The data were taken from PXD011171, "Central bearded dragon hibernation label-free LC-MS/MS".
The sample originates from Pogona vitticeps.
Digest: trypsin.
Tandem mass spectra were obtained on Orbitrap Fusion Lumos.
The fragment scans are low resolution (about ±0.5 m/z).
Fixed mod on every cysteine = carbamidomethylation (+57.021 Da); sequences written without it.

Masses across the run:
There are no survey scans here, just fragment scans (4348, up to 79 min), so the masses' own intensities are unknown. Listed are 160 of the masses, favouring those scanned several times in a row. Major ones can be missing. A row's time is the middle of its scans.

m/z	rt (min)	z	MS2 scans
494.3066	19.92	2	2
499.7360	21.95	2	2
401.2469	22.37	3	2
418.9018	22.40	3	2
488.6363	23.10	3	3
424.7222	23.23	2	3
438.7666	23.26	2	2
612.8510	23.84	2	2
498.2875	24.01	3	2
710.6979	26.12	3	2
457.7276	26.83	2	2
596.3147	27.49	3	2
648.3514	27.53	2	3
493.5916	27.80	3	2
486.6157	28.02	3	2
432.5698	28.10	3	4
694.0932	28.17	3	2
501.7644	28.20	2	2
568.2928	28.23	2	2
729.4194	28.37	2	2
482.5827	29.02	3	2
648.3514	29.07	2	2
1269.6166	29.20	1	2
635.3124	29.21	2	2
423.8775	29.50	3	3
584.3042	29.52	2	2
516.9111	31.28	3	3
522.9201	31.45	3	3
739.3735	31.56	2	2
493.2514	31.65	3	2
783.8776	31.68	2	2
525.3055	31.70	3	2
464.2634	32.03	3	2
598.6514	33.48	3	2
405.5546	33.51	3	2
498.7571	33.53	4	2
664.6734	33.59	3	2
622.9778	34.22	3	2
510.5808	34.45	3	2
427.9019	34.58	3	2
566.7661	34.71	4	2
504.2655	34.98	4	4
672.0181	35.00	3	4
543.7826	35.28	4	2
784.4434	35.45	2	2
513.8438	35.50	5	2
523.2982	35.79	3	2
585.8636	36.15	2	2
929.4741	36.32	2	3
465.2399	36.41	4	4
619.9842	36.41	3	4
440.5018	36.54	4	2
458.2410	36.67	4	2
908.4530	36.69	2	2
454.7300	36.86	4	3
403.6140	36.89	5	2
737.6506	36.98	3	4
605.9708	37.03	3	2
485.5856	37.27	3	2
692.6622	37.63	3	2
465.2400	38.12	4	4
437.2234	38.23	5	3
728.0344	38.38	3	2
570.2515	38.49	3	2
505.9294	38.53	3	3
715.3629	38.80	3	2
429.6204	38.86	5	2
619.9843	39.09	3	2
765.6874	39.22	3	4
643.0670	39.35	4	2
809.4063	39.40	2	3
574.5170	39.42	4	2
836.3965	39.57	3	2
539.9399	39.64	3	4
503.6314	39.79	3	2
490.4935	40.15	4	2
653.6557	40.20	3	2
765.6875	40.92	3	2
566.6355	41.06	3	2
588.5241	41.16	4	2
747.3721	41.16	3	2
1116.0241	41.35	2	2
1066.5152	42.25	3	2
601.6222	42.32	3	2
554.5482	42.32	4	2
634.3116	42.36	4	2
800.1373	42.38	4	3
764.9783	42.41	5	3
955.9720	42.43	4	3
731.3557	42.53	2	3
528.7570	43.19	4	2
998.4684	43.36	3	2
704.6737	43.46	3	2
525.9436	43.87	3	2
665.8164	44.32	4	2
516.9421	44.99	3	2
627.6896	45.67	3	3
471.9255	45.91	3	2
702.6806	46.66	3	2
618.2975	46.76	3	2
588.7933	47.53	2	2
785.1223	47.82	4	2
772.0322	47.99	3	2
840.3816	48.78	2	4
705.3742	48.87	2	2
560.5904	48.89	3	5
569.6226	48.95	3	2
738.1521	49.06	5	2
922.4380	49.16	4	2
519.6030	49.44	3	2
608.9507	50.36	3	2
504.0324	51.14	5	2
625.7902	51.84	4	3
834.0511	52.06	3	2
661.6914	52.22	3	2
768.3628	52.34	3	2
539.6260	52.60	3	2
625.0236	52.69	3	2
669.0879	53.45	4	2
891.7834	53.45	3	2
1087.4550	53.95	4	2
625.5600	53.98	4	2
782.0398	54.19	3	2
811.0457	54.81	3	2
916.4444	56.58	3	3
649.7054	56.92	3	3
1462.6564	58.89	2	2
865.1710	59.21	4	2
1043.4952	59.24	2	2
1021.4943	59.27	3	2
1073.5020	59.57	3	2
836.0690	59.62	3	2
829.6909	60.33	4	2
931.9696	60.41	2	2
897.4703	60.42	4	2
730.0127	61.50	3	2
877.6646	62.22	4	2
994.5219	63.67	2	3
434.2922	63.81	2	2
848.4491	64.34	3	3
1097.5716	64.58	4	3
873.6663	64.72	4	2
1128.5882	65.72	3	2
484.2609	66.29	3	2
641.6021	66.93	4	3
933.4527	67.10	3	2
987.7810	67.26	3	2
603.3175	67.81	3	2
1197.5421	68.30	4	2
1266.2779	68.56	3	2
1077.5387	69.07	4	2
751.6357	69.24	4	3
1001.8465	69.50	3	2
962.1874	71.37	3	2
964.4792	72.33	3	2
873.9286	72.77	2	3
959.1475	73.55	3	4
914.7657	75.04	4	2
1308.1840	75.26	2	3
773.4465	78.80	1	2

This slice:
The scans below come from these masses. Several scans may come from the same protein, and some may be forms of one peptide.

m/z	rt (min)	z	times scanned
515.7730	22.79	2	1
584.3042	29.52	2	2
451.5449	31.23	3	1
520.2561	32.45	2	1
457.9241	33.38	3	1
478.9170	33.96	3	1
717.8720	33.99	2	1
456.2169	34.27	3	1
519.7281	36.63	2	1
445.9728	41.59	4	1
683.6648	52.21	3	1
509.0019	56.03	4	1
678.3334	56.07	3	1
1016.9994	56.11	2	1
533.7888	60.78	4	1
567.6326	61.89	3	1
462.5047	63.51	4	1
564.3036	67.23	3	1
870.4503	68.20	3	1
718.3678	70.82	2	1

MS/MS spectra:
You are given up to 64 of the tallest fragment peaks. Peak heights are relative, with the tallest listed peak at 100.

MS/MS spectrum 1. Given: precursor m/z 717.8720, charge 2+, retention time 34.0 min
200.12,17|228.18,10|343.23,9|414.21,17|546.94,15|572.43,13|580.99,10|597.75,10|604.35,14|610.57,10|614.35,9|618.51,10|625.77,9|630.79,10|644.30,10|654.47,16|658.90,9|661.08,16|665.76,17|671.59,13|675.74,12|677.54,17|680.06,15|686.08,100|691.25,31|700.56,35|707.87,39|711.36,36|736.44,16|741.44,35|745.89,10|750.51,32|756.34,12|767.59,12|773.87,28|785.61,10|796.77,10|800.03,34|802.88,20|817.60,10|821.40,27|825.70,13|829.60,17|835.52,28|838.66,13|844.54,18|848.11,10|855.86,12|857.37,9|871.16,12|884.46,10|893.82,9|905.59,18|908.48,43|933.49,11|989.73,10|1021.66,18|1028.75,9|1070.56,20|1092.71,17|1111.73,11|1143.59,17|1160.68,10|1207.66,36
Assignment: NIDALSGM(ox)EGRKK (0.99)
From: Troponin I, cardiac muscle (TNNI3, A0ABM5EI20)
Marked peaks: 200.12 = a(2); 228.18 = b(2); 343.23 = b(3); 414.21 = b(4); 546.94 = y(10)^2; 580.99 = b(11)^2; 604.35 = y(11)^2; 614.35 = b(6); 661.08 = y(12)^2; 821.40 = y(7); 908.48 = y(8); 1021.66 = y(9); 1092.71 = y(10); 1143.59 = b(11)-NH3; 1160.68 = b(11); 1207.66 = y(11)

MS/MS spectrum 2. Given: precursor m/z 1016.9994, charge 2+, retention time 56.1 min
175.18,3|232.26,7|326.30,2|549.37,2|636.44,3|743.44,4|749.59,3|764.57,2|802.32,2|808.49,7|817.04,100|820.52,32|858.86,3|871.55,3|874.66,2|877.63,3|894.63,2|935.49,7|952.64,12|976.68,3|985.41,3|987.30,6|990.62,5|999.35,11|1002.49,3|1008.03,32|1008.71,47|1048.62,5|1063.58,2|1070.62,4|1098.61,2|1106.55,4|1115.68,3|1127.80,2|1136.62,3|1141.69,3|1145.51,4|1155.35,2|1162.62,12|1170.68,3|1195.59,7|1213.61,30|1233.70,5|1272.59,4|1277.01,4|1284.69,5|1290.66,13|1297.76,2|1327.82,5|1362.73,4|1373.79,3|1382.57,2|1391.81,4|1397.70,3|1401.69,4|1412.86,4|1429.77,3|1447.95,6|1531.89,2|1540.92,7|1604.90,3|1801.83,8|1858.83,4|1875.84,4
Assignment: EVGDWRKNIDALSGMEGR (0.99)
From: Troponin I, cardiac muscle (TNNI3, A0ABM5EI20)
Marked peaks: 175.18 = y(1); 232.26 = y(2); 549.37 = y(5); 636.44 = y(6); 743.44 = b(6); 817.04 = y(14)^2; 820.52 = y(8); 871.55 = b(7); 874.66 = y(15)^2; 935.49 = y(9); 952.64 = y(17)^2; 985.41 = b(8); 1008.03 = parent-H2O^2; 1048.62 = y(10); 1070.62 = a(9); 1098.61 = b(9); 1145.51 = y(11)-NH3; 1162.62 = y(11); 1195.59 = b(10)-H2O; 1213.61 = b(10); 1272.59 = y(12)-H2O; 1284.69 = b(11); 1290.66 = y(12); 1397.70 = b(12); 1429.77 = y(13)-NH3; 1801.83 = b(16); 1858.83 = b(17)

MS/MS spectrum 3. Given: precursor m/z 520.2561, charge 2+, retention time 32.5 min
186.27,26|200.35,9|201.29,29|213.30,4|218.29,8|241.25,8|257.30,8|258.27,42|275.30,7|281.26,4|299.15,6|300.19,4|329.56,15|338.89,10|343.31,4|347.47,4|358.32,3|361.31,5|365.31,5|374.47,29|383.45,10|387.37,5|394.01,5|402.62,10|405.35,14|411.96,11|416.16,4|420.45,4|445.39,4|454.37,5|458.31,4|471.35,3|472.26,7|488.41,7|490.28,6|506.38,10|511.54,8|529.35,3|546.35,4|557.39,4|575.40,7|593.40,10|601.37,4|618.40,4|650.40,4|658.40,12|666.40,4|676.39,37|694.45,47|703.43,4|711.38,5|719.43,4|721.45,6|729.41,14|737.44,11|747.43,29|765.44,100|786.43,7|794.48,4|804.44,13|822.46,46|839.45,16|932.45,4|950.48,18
Assignment: KFETSTAGQA (0.99)
From: Troponin I, cardiac muscle (TNNI3, A0ABM5EI20)
Marked peaks: 218.29 = y(2); 257.30 = y(3)-H2O; 258.27 = b(2)-H2O; 275.30 = y(3); 383.45 = b(7)^2; 387.37 = b(3)-H2O; 405.35 = b(3); 411.96 = b(8)^2; 488.41 = b(4)-H2O; 506.38 = b(4); 511.54 = parent-H2O^2; 575.40 = b(5)-H2O; 593.40 = b(5); 618.40 = y(7)-NH3; 666.40 = a(6); 676.39 = b(6)-H2O; 694.45 = b(6); 737.44 = a(7); 747.43 = b(7)-H2O or y(8)-NH3; 765.44 = b(7); 794.48 = a(8); 804.44 = b(8)-H2O; 822.46 = b(8); 932.45 = b(9)-H2O; 950.48 = b(9)

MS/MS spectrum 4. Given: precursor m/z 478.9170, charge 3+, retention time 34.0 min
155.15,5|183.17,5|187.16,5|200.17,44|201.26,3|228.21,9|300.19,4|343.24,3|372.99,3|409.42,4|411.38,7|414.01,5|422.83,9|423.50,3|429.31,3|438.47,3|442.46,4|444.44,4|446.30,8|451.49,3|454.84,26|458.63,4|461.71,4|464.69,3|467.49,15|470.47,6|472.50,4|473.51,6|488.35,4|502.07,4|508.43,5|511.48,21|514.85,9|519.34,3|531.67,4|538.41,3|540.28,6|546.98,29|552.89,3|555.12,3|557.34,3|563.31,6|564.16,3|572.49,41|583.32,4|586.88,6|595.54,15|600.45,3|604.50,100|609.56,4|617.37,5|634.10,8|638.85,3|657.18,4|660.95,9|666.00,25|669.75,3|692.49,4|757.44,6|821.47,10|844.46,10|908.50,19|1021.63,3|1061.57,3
Same neutral mass as scan 1, in a different charge state and at about the same time. The peaks in common include scan 1's b(2), b(3), y(7), y(8), y(9), y(10)^2, y(11)^2 and y(12)^2.
Assignment: NIDALSGM(ox)EGRKK (0.99)
From: Troponin I, cardiac muscle (TNNI3, A0ABM5EI20)
Marked peaks: 200.17 = a(2); 228.21 = b(2); 343.24 = b(3); 411.38 = y(7)^2; 454.84 = y(8)^2; 488.35 = y(4); 511.48 = y(9)^2; 546.98 = y(10)^2; 595.54 = y(11)-H2O^2; 604.50 = y(11)^2; 617.37 = y(5); 660.95 = y(12)^2; 821.47 = y(7); 908.50 = y(8); 1021.63 = y(9)

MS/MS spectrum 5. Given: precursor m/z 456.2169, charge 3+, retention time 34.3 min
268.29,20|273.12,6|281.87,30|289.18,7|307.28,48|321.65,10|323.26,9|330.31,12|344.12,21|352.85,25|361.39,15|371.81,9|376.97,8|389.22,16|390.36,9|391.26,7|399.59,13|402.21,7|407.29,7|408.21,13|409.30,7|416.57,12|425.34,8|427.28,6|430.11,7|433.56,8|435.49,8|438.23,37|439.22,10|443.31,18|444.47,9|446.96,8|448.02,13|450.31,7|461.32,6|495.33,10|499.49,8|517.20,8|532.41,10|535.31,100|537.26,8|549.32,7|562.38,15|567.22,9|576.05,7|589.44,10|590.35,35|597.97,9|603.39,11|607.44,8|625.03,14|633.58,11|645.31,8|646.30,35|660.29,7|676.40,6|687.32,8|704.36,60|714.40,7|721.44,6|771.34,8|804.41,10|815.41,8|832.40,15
Assignment: TARNFNQPMCK (0.99)
From: Succinyl-CoA:3-ketoacid-coenzyme A transferase (OXCT1, A0A6J0SSC6)
Marked peaks: 268.29 = y(4)^2; 289.18 = y(2)-H2O; 307.28 = y(2); 352.85 = b(6)^2; 389.22 = y(6)^2; 425.34 = b(4)-H2O; 438.23 = y(3); 439.22 = y(3) isotope; 443.31 = b(4); 535.31 = y(4); 590.35 = b(5); 597.97 = y(9)^2; 633.58 = y(10)^2; 704.36 = b(6); 815.41 = b(7)-NH3; 832.40 = b(7)

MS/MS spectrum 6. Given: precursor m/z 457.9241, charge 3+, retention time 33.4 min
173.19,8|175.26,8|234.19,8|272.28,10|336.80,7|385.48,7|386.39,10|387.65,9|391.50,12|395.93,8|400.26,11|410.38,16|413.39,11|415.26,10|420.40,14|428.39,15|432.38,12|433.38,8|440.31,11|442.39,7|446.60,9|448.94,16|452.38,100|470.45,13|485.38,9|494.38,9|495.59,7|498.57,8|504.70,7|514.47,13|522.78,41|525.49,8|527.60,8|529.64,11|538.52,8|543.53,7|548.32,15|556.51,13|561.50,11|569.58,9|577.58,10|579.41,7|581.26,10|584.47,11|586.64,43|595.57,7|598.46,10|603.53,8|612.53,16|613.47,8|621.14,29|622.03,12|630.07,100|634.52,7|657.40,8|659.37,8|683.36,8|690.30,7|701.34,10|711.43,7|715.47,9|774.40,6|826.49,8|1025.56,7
Assignment: LSLRKPEDAQSK (0.99)
From: Succinyl-CoA:3-ketoacid-coenzyme A transferase (OXCT1, A0A6J0SSC6)
Marked peaks: 173.19 = a(2); 234.19 = y(2); 387.65 = y(7)^2; 391.50 = y(10)^3; 415.26 = y(4)-H2O; 420.40 = y(11)^3; 470.45 = b(8)^2 or b(4); 529.64 = y(9)^2; 548.32 = y(5); 586.64 = y(10)^2; 598.46 = b(5); 630.07 = y(11)^2; 659.37 = y(6)-H2O; 774.40 = y(7)

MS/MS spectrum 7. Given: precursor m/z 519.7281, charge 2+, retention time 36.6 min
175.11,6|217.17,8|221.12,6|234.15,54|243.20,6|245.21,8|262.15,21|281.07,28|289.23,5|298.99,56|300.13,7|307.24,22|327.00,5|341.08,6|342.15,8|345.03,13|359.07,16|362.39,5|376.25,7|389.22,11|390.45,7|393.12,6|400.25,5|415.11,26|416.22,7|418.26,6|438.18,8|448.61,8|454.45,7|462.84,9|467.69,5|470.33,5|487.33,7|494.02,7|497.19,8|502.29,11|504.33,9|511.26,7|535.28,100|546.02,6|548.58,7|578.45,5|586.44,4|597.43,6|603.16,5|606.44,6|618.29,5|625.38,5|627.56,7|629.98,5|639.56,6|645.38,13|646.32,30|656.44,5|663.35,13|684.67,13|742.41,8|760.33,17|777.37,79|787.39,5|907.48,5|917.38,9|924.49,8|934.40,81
Against scan 5, this peptide measures about 328.19 Da lighter. The peaks in common include that scan's y(2), y(3), y(4) and y(6)^2. Shifted by that mass: that scan's b(5) to 262.15 (b(2) here), b(6) to 376.25 (b(3) here), b(7) to 504.33 (b(4) here).
Assignment: NFNQPMCK (0.99)
From: Succinyl-CoA:3-ketoacid-coenzyme A transferase (OXCT1, A0A6J0SSC6)
Marked peaks: 234.15 = a(2); 245.21 = b(2)-NH3; 262.15 = b(2); 289.23 = y(2)-H2O; 307.24 = y(2); 359.07 = b(3)-NH3; 376.25 = b(3); 389.22 = y(6)^2; 438.18 = y(3); 462.84 = y(7)^2; 487.33 = b(4)-NH3; 504.33 = b(4); 535.28 = y(4); 646.32 = y(5)-NH3; 663.35 = y(5); 760.33 = y(6)-NH3; 777.37 = y(6); 907.48 = y(7)-NH3; 924.49 = y(7)

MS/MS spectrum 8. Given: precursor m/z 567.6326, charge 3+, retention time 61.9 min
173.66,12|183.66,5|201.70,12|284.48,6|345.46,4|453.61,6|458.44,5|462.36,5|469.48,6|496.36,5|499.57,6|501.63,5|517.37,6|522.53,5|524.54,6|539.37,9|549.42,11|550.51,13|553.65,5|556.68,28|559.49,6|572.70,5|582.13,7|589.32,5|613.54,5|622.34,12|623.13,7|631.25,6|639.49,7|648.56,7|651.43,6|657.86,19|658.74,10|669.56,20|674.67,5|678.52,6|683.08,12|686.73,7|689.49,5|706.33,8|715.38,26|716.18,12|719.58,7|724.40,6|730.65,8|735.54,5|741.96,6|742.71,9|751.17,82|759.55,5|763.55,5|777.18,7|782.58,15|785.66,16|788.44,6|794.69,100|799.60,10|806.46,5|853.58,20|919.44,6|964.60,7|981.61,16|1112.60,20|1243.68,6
Assignment: LSADAMMQALLGSKHK (0.99)
From: Troponin I, cardiac muscle (TNNI3, A0ABM5EI20)
Marked peaks: 458.44 = b(5); 539.37 = y(5)-NH3; 556.68 = y(10)^2 or y(5); 589.32 = b(6); 622.34 = y(11)^2; 651.43 = y(6)-H2O; 657.86 = y(12)^2; 669.56 = y(6); 715.38 = y(13)^2; 751.17 = y(14)^2; 782.58 = y(7); 785.66 = y(15)-H2O^2; 794.69 = y(15)^2; 853.58 = y(8); 919.44 = b(9); 981.61 = y(9); 1112.60 = y(10); 1243.68 = y(11)

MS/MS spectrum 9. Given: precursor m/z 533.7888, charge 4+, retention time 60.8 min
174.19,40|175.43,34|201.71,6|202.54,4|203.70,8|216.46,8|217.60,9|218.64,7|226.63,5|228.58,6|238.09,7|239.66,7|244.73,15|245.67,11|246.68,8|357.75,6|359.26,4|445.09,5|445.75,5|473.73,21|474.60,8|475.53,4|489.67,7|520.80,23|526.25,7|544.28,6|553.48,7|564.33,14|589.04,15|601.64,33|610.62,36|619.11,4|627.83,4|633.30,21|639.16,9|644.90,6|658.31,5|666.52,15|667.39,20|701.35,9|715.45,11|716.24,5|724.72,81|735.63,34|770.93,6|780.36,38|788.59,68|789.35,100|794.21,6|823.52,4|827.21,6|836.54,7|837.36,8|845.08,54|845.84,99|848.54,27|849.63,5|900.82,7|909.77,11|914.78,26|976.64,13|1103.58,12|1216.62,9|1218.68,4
Assignment: SINEIEDLNQKIFDLRGK (0.99)
From: Troponin I, cardiac muscle (TNNI3, A0ABM5EI20)
Marked peaks: 473.73 = y(4); 474.60 = y(4) isotope; 526.25 = y(13)^3; 666.52 = y(11)^2; 735.63 = y(6); 788.59 = y(13)^2; 845.08 = y(14)^2; 848.54 = y(7); 849.63 = y(7) isotope; 900.82 = y(15)-H2O^2; 909.77 = y(15)^2; 914.78 = b(8); 976.64 = y(8); 1218.68 = y(10)

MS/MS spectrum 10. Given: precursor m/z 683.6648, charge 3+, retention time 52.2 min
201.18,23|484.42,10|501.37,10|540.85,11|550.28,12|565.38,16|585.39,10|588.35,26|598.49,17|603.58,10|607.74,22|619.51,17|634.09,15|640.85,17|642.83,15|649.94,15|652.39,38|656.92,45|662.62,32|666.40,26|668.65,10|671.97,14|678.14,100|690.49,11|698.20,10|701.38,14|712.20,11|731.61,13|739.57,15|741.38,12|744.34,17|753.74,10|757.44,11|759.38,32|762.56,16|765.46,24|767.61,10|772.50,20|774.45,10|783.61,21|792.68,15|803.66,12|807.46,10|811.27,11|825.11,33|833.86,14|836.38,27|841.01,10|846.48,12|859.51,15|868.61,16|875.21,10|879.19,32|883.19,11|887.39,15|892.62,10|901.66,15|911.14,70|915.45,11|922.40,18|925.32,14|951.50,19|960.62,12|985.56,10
Against scan 2, the neutral mass is about 15.99 Da heavier. Recurring here: that scan's b(8). Moved by the same mass, divided by the ion's charge: scan 2's y(5) to 565.38, y(6) to 652.39, y(9) to 951.50, y(14)^2 to 825.11, y(17)^2 to 960.62.
Assignment: EVGDWRKNIDALSGM(ox)EGR (0.99)
From: Troponin I, cardiac muscle (TNNI3, A0ABM5EI20)
Marked peaks: 565.38 = y(5); 598.49 = b(10)-H2O^2; 642.83 = b(11)^2; 652.39 = y(6); 678.14 = parent-H2O^3; 765.46 = y(7); 825.11 = y(14)^2; 911.14 = y(16)^2; 951.50 = y(9); 960.62 = y(17)^2; 985.56 = b(8)

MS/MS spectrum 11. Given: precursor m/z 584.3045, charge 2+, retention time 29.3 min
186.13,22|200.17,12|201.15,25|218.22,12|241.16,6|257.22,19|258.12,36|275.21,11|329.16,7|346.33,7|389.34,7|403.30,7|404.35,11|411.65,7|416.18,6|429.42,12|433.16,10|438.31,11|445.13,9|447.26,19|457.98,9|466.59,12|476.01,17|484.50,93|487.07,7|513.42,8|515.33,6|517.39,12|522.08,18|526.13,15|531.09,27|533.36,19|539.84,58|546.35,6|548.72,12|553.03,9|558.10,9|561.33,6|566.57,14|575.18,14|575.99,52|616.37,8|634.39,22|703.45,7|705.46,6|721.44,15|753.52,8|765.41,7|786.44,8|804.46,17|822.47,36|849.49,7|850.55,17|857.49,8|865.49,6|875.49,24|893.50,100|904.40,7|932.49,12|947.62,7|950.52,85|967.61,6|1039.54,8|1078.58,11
Compared with scan 3, this peptide measures about 128.10 Da heavier. Shared peaks include that scan's y(2) and y(3). Shifted by that mass: scan 3's b(3) to 533.36 (b(4) here), b(4) to 634.39 (b(5) here), b(5) to 721.44 (b(6) here), b(6) to 822.47 (b(7) here), b(7) to 893.50 (b(8) here).
Assignment: KKFETSTAGQA (0.99)
From: Troponin I, cardiac muscle (TNNI3, A0ABM5EI20)
Marked peaks: 200.17 = y(2)-H2O; 201.15 = y(2)-NH3; 218.22 = y(2); 257.22 = b(2); 258.12 = y(3)-NH3; 275.21 = y(3); 329.16 = y(4)-NH3; 346.33 = y(4); 404.35 = b(3); 447.26 = y(5); 515.33 = b(4)-H2O; 533.36 = b(4); 539.84 = b(10)^2; 575.18 = parent-H2O^2; 616.37 = b(5)-H2O; 634.39 = b(5); 703.45 = b(6)-H2O; 721.44 = b(6); 804.46 = b(7)-H2O; 822.47 = b(7); 865.49 = a(8); 875.49 = b(8)-H2O; 893.50 = b(8); 932.49 = b(9)-H2O; 950.52 = b(9); 1039.54 = y(10); 1078.58 = b(10)

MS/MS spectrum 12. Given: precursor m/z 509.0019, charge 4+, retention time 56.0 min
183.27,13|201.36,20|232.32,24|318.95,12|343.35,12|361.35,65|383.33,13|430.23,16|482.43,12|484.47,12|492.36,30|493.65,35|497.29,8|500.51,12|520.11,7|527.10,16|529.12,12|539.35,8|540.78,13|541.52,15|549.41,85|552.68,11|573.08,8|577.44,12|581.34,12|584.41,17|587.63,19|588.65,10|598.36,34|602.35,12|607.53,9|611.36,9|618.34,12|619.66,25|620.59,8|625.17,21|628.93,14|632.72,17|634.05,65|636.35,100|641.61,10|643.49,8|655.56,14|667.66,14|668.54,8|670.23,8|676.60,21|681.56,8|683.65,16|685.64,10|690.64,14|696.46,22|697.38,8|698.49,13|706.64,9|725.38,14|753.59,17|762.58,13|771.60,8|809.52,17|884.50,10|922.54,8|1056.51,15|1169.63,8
Same neutral mass as scan 2, at another charge and at about the same time. Shared peaks include that scan's y(2), y(5) and y(6).
Assignment: EVGDWRKNIDALSGMEGR (0.99)
From: Troponin I, cardiac muscle (TNNI3, A0ABM5EI20)
Marked peaks: 201.36 = a(2) or b(4)^2; 232.32 = y(2); 318.95 = y(6)^2; 343.35 = y(3)-H2O; 361.35 = y(3); 383.33 = b(4)-H2O; 492.36 = y(4); 493.65 = b(8)^2; 549.41 = y(5); 573.08 = y(11)-H2O^2; 598.36 = b(10)-H2O^2; 607.53 = b(10)^2; 634.05 = b(11)-H2O^2; 636.35 = y(6); 690.64 = b(12)-H2O^2; 725.38 = b(6)-H2O; 762.58 = b(14)-H2O^2; 771.60 = b(14)^2

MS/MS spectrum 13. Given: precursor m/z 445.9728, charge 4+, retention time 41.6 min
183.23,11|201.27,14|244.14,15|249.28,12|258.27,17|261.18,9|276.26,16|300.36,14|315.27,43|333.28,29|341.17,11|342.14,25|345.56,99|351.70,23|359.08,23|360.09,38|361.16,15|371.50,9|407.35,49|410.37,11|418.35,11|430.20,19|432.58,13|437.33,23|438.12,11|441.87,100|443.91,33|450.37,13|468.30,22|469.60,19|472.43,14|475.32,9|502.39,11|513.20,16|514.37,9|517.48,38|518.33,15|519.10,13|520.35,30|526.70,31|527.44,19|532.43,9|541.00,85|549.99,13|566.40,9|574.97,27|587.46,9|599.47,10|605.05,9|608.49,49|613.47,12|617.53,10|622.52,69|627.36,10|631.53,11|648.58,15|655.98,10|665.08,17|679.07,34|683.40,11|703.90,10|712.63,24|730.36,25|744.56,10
Assignment: EVKEFDGRHYIMEK (0.99)
From: Succinyl-CoA:3-ketoacid-coenzyme A transferase (OXCT1, A0A6J0SSC6)
Marked peaks: 276.26 = y(2); 345.56 = y(8)^3; 407.35 = y(3); 517.48 = y(8)^2; 520.35 = y(4); 541.00 = b(9)-H2O^2; 549.99 = b(9)^2; 574.97 = y(9)^2; 622.52 = b(10)-H2O^2; 631.53 = b(10)^2; 648.58 = y(10)^2; 679.07 = b(11)-H2O^2; 683.40 = y(5); 730.36 = b(6)-H2O

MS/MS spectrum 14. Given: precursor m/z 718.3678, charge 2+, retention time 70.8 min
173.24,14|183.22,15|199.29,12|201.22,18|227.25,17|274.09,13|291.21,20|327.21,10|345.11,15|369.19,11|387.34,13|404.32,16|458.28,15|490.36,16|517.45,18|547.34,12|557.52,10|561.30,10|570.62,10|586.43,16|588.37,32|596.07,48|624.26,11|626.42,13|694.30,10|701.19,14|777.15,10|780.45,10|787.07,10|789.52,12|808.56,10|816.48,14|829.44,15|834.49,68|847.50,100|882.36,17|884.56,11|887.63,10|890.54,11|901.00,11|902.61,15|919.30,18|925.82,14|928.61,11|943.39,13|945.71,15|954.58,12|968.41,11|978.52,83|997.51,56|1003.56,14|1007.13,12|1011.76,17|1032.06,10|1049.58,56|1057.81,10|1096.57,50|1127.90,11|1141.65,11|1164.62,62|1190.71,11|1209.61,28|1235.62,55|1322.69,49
Compared with scan 8, this peptide measures about 265.15 Da lighter. Shared peaks include that scan's b(5) and b(9). Shifted by that mass: that scan's y(6) to 404.32 (y(4) here), y(7) to 517.45 (y(5) here), y(8) to 588.37 (y(6) here), y(10) to 847.50 (y(8) here), y(11) to 978.52 (y(9) here).
Assignment: LSADAMMQALLGSK (0.99)
From: Troponin I, cardiac muscle (TNNI3, A0ABM5EI20)
Marked peaks: 173.24 = a(2); 183.22 = b(2)-H2O; 201.22 = b(2); 291.21 = y(3); 369.19 = b(4)-H2O; 387.34 = b(4) or y(4)-NH3; 404.32 = y(4); 458.28 = b(5); 517.45 = y(5); 561.30 = a(6); 588.37 = y(6); 847.50 = y(8); 919.30 = b(9); 978.52 = y(9); 1049.58 = y(10); 1164.62 = y(11); 1235.62 = y(12); 1322.69 = y(13)

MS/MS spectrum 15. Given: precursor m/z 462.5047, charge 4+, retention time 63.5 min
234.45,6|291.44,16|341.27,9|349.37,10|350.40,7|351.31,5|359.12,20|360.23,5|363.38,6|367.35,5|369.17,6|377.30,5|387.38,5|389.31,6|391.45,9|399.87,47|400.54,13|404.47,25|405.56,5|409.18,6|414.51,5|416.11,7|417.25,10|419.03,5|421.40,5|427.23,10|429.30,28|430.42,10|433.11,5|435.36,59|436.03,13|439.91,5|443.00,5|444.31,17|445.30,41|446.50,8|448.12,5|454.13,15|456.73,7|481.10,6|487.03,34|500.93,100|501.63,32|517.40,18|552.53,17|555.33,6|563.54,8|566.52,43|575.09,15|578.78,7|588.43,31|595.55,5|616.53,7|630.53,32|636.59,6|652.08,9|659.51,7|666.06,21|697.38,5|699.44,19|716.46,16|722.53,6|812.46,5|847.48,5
Relative to scan 14, this peptide measures about 411.27 Da heavier. Shared peaks include scan 14's y(5), y(6) and y(8).
Assignment: RVRLSADAMMQALLGSK (0.99)
From: Troponin I, cardiac muscle (TNNI3, A0ABM5EI20)
Marked peaks: 399.87 = b(7)^2; 435.36 = b(8)^2; 444.31 = b(12)^3; 500.93 = b(9)^2; 517.40 = y(5); 566.52 = b(10)^2; 588.43 = y(6); 630.53 = b(11)^2; 666.06 = b(12)^2; 699.44 = y(7)-NH3; 716.46 = y(7); 722.53 = b(13)^2; 847.48 = y(8)

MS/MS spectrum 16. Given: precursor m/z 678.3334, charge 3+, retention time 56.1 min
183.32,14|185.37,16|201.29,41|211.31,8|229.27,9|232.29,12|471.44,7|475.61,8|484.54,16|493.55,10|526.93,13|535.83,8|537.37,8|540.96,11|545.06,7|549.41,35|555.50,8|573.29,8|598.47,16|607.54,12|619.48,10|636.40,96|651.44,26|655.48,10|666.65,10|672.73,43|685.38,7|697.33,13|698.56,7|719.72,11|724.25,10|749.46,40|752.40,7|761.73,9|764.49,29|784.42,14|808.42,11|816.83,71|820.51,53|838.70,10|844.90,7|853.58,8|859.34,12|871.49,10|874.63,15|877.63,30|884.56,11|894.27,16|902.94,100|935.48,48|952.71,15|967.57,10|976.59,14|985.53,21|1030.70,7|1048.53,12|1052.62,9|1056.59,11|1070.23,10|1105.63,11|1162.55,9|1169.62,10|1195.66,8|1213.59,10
The same neutral mass as scan 12, in a different charge state and at about the same time. The peaks in common include that scan's b(8)^2, b(10)^2, y(2), y(5) and y(6).
Assignment: EVGDWRKNIDALSGMEGR (0.99)
From: Troponin I, cardiac muscle (TNNI3, A0ABM5EI20)
Marked peaks: 201.29 = a(2); 229.27 = b(2); 232.29 = y(2); 493.55 = b(8)^2; 540.96 = b(9)-H2O^2; 545.06 = y(14)^3; 549.41 = y(5); 598.47 = b(10)-H2O^2; 607.54 = b(10)^2; 636.40 = y(6); 672.73 = parent-H2O^3; 724.25 = y(13)^2; 749.46 = y(7); 816.83 = y(14)^2; 820.51 = y(8); 853.58 = b(7)-H2O; 871.49 = b(7); 874.63 = y(15)^2; 902.94 = y(16)^2; 935.48 = y(9); 952.71 = y(17)^2; 967.57 = b(8)-H2O; 985.53 = b(8); 1030.70 = y(10)-H2O; 1048.53 = y(10); 1162.55 = y(11); 1195.66 = b(10)-H2O; 1213.59 = b(10)

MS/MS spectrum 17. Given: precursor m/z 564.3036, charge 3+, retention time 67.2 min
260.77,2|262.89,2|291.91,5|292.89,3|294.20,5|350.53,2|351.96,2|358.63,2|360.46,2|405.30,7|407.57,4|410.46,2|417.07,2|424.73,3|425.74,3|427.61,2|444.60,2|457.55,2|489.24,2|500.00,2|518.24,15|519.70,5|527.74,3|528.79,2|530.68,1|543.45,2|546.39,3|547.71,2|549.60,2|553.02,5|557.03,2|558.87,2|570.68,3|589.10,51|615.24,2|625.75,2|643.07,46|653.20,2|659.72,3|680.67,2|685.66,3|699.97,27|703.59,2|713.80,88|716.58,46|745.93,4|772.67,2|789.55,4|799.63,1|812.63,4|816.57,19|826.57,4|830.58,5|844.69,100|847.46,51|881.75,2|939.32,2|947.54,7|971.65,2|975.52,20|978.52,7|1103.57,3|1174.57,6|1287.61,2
Compared with scan 14, the neutral mass is about 255.17 Da heavier. Shared peaks include scan 14's y(8) and y(9). Shifted by that mass: scan 14's b(9) to 1174.57 (b(11) here).
Assignment: VRLSADAMMQALLGSK (0.99)
From: Troponin I, cardiac muscle (TNNI3, A0ABM5EI20)
Marked peaks: 716.58 = y(7); 816.57 = a(8); 847.46 = y(8); 975.52 = b(9); 978.52 = y(9); 1103.57 = b(10); 1174.57 = b(11); 1287.61 = b(12)

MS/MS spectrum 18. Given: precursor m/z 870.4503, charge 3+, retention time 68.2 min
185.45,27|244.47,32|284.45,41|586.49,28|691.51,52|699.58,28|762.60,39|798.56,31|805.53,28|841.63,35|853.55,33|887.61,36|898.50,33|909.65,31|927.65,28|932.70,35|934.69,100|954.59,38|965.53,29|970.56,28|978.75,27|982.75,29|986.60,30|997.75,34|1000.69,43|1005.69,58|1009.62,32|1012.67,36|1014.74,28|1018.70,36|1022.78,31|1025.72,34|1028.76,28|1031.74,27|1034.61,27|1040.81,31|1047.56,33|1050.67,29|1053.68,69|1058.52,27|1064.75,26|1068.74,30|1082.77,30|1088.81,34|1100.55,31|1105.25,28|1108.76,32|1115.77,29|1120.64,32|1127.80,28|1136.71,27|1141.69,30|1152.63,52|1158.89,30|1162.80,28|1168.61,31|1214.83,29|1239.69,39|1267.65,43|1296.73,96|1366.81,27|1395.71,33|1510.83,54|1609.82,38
Assignment: TTVVEVEEIVDVGSFAPEDIHVPK (0.99)
From: Succinyl-CoA:3-ketoacid-coenzyme A transferase (OXCT1, A0A6J0SSC6)
Marked peaks: 244.47 = y(2); 805.53 = y(15)^2; 934.69 = y(8); 1000.69 = b(9); 1005.69 = y(9); 1031.74 = y(19)-H2O^2; 1040.81 = y(19)^2; 1105.25 = y(20)^2; 1152.63 = y(10); 1214.83 = b(11); 1239.69 = y(11); 1296.73 = y(12); 1395.71 = y(13); 1510.83 = y(14); 1609.82 = y(15)

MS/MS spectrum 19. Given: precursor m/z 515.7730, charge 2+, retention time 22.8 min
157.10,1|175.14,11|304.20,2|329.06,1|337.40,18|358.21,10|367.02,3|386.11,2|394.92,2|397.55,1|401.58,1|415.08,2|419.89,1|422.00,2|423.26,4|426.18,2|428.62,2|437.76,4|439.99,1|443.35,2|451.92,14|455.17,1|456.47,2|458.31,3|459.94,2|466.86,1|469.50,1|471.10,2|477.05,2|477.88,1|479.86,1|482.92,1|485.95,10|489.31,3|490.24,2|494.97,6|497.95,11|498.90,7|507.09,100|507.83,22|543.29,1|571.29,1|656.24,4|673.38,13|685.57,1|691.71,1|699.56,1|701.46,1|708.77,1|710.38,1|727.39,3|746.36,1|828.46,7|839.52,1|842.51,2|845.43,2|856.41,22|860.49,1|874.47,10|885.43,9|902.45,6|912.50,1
Assignment: KGGDNVRER (0.99)
From: Succinyl-CoA:3-ketoacid-coenzyme A transferase (OXCT1, A0A6J0SSC6)
Marked peaks: 175.14 = y(1); 304.20 = y(2); 337.40 = y(5)^2; 358.21 = b(4); 423.26 = y(7)^2; 451.92 = y(8)^2; 507.09 = parent-H2O^2; 673.38 = y(5); 727.39 = b(7); 856.41 = b(8); 885.43 = y(8)-NH3; 902.45 = y(8)

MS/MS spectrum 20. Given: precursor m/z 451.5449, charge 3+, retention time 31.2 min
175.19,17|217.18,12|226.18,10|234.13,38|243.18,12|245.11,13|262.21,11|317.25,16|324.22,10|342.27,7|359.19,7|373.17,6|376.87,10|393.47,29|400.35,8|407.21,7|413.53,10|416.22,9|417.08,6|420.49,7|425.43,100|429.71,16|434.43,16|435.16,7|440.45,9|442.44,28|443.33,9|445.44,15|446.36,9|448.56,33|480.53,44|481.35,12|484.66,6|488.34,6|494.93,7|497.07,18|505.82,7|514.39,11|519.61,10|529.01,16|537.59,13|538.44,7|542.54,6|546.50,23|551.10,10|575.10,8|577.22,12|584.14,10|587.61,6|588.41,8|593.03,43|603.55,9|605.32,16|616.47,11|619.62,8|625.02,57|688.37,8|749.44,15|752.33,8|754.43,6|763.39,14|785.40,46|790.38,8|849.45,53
Compared with scan 7, this peptide measures about 314.17 Da heavier. Recurring here: that scan's b(2). Moved by the same mass, divided by the ion's charge: scan 7's y(3) to 752.33 (y(6) here), y(4) to 849.45 (y(7) here), y(6)^2 to 546.50 (y(9)^2 here).
Assignment: NFNQPM(ox)CKAAR (0.99)
From: Succinyl-CoA:3-ketoacid-coenzyme A transferase (OXCT1, A0A6J0SSC6)
Marked peaks: 175.19 = y(1); 234.13 = a(2); 245.11 = b(2)-NH3; 262.21 = b(2); 317.25 = y(3); 359.19 = b(3)-NH3; 376.87 = y(6)^2; 425.43 = y(7)^2; 546.50 = y(9)^2; 588.41 = y(5)-NH3; 605.32 = y(5); 752.33 = y(6); 849.45 = y(7)

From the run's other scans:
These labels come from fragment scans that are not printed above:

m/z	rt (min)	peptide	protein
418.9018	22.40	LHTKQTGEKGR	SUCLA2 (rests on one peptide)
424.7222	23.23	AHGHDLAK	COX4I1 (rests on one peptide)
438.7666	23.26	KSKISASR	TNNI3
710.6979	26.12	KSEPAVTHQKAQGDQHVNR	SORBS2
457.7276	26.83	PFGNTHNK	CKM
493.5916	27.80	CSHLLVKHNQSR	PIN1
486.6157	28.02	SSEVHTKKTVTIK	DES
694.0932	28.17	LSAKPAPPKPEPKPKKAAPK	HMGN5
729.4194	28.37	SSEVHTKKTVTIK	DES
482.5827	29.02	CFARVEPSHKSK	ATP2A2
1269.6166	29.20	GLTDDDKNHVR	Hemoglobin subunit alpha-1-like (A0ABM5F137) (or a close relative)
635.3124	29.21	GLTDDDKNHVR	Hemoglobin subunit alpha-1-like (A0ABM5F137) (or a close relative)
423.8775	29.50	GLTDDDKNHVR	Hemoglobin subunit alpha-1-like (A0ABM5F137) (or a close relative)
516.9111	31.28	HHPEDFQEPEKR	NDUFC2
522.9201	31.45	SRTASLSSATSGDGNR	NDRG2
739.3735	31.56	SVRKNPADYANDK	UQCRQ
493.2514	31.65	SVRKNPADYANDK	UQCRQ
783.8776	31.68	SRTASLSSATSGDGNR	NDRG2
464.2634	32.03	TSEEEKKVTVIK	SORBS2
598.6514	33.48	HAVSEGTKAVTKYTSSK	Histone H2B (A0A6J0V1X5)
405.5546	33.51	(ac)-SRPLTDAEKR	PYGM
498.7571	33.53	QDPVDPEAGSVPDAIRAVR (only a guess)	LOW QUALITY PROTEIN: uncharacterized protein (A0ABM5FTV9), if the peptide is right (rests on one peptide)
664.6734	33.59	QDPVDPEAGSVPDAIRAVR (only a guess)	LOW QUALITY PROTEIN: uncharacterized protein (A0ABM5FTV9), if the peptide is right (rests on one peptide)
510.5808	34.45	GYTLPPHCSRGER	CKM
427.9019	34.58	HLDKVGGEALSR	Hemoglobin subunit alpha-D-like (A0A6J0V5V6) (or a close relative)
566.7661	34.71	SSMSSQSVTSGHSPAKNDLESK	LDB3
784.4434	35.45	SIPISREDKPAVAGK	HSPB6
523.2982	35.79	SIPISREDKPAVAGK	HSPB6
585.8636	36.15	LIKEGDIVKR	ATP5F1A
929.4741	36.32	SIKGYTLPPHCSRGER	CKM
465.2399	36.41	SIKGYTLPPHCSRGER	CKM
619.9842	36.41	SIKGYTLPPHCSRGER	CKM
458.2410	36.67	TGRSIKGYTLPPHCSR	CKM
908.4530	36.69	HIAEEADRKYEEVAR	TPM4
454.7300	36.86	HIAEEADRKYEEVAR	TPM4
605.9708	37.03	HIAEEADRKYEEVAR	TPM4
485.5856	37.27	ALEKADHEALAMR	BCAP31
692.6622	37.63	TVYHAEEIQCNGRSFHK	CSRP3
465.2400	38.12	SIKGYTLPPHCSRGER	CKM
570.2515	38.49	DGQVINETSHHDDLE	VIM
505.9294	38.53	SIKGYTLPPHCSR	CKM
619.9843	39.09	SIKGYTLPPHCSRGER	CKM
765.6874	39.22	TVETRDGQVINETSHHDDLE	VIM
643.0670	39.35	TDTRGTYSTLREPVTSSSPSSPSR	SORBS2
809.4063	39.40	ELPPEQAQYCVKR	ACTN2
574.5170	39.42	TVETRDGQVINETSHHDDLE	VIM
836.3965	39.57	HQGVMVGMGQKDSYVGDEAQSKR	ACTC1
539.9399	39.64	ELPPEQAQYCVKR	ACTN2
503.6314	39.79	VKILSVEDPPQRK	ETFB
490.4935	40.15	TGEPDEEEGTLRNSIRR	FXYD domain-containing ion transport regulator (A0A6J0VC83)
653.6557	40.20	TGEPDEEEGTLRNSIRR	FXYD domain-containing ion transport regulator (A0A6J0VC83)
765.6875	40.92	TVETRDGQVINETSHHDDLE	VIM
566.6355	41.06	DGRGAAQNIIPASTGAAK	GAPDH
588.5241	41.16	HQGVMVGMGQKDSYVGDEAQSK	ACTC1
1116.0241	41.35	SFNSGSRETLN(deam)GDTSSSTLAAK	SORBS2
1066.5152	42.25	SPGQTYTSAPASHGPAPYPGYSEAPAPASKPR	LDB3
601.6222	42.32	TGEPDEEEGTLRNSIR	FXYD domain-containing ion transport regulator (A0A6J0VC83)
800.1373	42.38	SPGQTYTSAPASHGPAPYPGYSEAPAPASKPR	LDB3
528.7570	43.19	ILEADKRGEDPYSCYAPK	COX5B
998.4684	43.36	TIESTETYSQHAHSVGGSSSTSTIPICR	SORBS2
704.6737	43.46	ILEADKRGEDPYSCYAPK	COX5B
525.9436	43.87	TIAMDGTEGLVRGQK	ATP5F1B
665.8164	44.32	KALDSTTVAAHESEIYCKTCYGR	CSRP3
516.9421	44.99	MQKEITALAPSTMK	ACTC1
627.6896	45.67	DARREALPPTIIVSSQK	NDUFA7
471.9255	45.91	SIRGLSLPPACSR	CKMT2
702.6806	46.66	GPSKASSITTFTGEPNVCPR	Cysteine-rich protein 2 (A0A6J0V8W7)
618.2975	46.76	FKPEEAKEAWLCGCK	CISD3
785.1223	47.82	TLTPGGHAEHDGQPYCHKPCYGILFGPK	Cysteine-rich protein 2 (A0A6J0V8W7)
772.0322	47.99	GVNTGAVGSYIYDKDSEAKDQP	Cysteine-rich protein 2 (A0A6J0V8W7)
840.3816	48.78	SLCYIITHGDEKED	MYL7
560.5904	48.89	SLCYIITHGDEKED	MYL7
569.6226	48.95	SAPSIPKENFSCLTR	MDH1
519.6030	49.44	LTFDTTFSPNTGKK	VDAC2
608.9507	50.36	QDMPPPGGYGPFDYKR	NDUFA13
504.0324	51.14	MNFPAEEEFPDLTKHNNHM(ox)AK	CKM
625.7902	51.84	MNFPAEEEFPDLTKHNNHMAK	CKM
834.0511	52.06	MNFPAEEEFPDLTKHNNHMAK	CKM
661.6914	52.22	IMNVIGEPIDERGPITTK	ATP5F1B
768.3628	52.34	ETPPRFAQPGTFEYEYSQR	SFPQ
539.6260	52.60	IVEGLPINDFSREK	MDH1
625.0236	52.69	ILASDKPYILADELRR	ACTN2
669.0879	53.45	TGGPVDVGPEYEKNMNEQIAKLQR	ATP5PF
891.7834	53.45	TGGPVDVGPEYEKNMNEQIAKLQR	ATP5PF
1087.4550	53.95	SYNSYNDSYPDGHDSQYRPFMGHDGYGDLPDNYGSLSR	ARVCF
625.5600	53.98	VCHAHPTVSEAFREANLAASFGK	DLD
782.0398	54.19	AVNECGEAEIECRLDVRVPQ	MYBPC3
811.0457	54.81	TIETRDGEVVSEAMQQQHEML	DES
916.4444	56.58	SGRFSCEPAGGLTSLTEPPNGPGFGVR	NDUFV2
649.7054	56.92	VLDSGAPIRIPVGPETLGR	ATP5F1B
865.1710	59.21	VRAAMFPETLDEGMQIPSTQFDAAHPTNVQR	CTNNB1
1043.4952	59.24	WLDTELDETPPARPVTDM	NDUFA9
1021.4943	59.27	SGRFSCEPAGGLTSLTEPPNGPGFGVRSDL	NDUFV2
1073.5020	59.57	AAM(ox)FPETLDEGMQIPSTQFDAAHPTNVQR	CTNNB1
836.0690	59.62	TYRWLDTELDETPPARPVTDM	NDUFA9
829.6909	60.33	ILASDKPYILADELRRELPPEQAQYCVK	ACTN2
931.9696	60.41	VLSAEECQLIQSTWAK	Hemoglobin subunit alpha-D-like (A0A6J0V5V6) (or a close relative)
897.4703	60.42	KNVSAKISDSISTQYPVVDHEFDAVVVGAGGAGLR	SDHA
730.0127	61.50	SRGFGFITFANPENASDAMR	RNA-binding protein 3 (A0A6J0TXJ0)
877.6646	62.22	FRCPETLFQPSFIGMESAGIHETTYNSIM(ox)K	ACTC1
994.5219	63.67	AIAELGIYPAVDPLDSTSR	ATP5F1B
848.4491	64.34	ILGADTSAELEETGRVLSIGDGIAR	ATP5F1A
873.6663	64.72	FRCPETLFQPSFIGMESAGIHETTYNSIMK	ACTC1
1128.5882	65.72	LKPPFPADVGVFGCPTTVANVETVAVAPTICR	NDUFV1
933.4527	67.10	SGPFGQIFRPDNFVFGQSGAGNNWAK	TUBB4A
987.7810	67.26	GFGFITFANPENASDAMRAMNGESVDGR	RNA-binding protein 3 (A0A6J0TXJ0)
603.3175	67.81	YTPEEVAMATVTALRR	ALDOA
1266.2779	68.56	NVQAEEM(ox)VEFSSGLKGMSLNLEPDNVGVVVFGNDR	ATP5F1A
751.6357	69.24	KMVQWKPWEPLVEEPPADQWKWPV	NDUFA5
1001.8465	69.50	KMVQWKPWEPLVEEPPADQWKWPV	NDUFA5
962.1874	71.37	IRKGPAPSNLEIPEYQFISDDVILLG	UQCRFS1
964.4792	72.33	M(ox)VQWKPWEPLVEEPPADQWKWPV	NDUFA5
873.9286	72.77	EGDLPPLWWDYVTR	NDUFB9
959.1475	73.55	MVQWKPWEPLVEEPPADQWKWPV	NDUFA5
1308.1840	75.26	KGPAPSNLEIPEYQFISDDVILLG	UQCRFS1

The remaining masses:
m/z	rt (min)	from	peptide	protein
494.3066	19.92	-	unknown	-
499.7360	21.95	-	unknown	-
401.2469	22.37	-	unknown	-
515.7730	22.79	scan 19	KGGDNVRER	OXCT1
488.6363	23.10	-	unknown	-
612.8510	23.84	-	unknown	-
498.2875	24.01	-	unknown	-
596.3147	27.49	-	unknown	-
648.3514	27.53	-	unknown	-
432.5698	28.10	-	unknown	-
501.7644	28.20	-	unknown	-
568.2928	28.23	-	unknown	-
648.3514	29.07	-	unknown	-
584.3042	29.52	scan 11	KKFETSTAGQA	TNNI3
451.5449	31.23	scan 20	NFNQPM(ox)CKAAR	OXCT1
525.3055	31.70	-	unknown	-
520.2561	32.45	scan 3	KFETSTAGQA	TNNI3
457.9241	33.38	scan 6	LSLRKPEDAQSK	OXCT1
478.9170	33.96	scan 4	NIDALSGM(ox)EGRKK	TNNI3
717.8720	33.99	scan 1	NIDALSGM(ox)EGRKK	TNNI3
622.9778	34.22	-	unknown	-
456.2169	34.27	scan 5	TARNFNQPMCK	OXCT1
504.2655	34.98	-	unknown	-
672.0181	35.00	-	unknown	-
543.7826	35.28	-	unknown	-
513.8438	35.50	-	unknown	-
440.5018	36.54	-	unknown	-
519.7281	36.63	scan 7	NFNQPMCK	OXCT1
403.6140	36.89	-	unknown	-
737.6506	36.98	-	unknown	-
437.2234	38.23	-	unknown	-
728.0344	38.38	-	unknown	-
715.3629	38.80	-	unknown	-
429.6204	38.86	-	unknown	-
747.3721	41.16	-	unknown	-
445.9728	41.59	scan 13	EVKEFDGRHYIMEK	OXCT1
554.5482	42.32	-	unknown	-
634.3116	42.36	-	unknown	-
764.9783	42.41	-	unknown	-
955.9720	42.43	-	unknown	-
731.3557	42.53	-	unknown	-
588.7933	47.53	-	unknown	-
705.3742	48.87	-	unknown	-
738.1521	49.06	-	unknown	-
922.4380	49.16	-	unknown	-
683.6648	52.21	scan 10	EVGDWRKNIDALSGM(ox)EGR	TNNI3
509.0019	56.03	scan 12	EVGDWRKNIDALSGMEGR	TNNI3
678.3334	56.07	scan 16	EVGDWRKNIDALSGMEGR	TNNI3
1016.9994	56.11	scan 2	EVGDWRKNIDALSGMEGR	TNNI3
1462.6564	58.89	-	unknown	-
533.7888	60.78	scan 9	SINEIEDLNQKIFDLRGK	TNNI3
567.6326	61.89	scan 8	LSADAMMQALLGSKHK	TNNI3
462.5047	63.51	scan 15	RVRLSADAMMQALLGSK	TNNI3
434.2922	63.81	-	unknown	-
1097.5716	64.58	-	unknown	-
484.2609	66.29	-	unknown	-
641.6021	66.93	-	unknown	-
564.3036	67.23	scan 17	VRLSADAMMQALLGSK	TNNI3
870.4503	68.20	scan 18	TTVVEVEEIVDVGSFAPEDIHVPK	OXCT1
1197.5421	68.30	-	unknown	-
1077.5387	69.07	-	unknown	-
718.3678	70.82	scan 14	LSADAMMQALLGSK	TNNI3
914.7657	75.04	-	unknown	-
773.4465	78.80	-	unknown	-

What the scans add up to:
- Scans 1, 2, 3, 4, 8, 9, 10, 11, 12, 14, 15, 16 and 17: 9 peptides of Troponin I, cardiac muscle (TNNI3, A0ABM5EI20). These scans cover residues 155-172, 180-198 and 221-250 of its 250 residues.
- Scans 5, 6, 7, 13, 18, 19 and 20: 7 peptides of Succinyl-CoA:3-ketoacid-coenzyme A transferase (OXCT1, A0A6J0SSC6). These scans cover residues 200-213, 238-275, 294-305 and 308-316 of its 532 residues.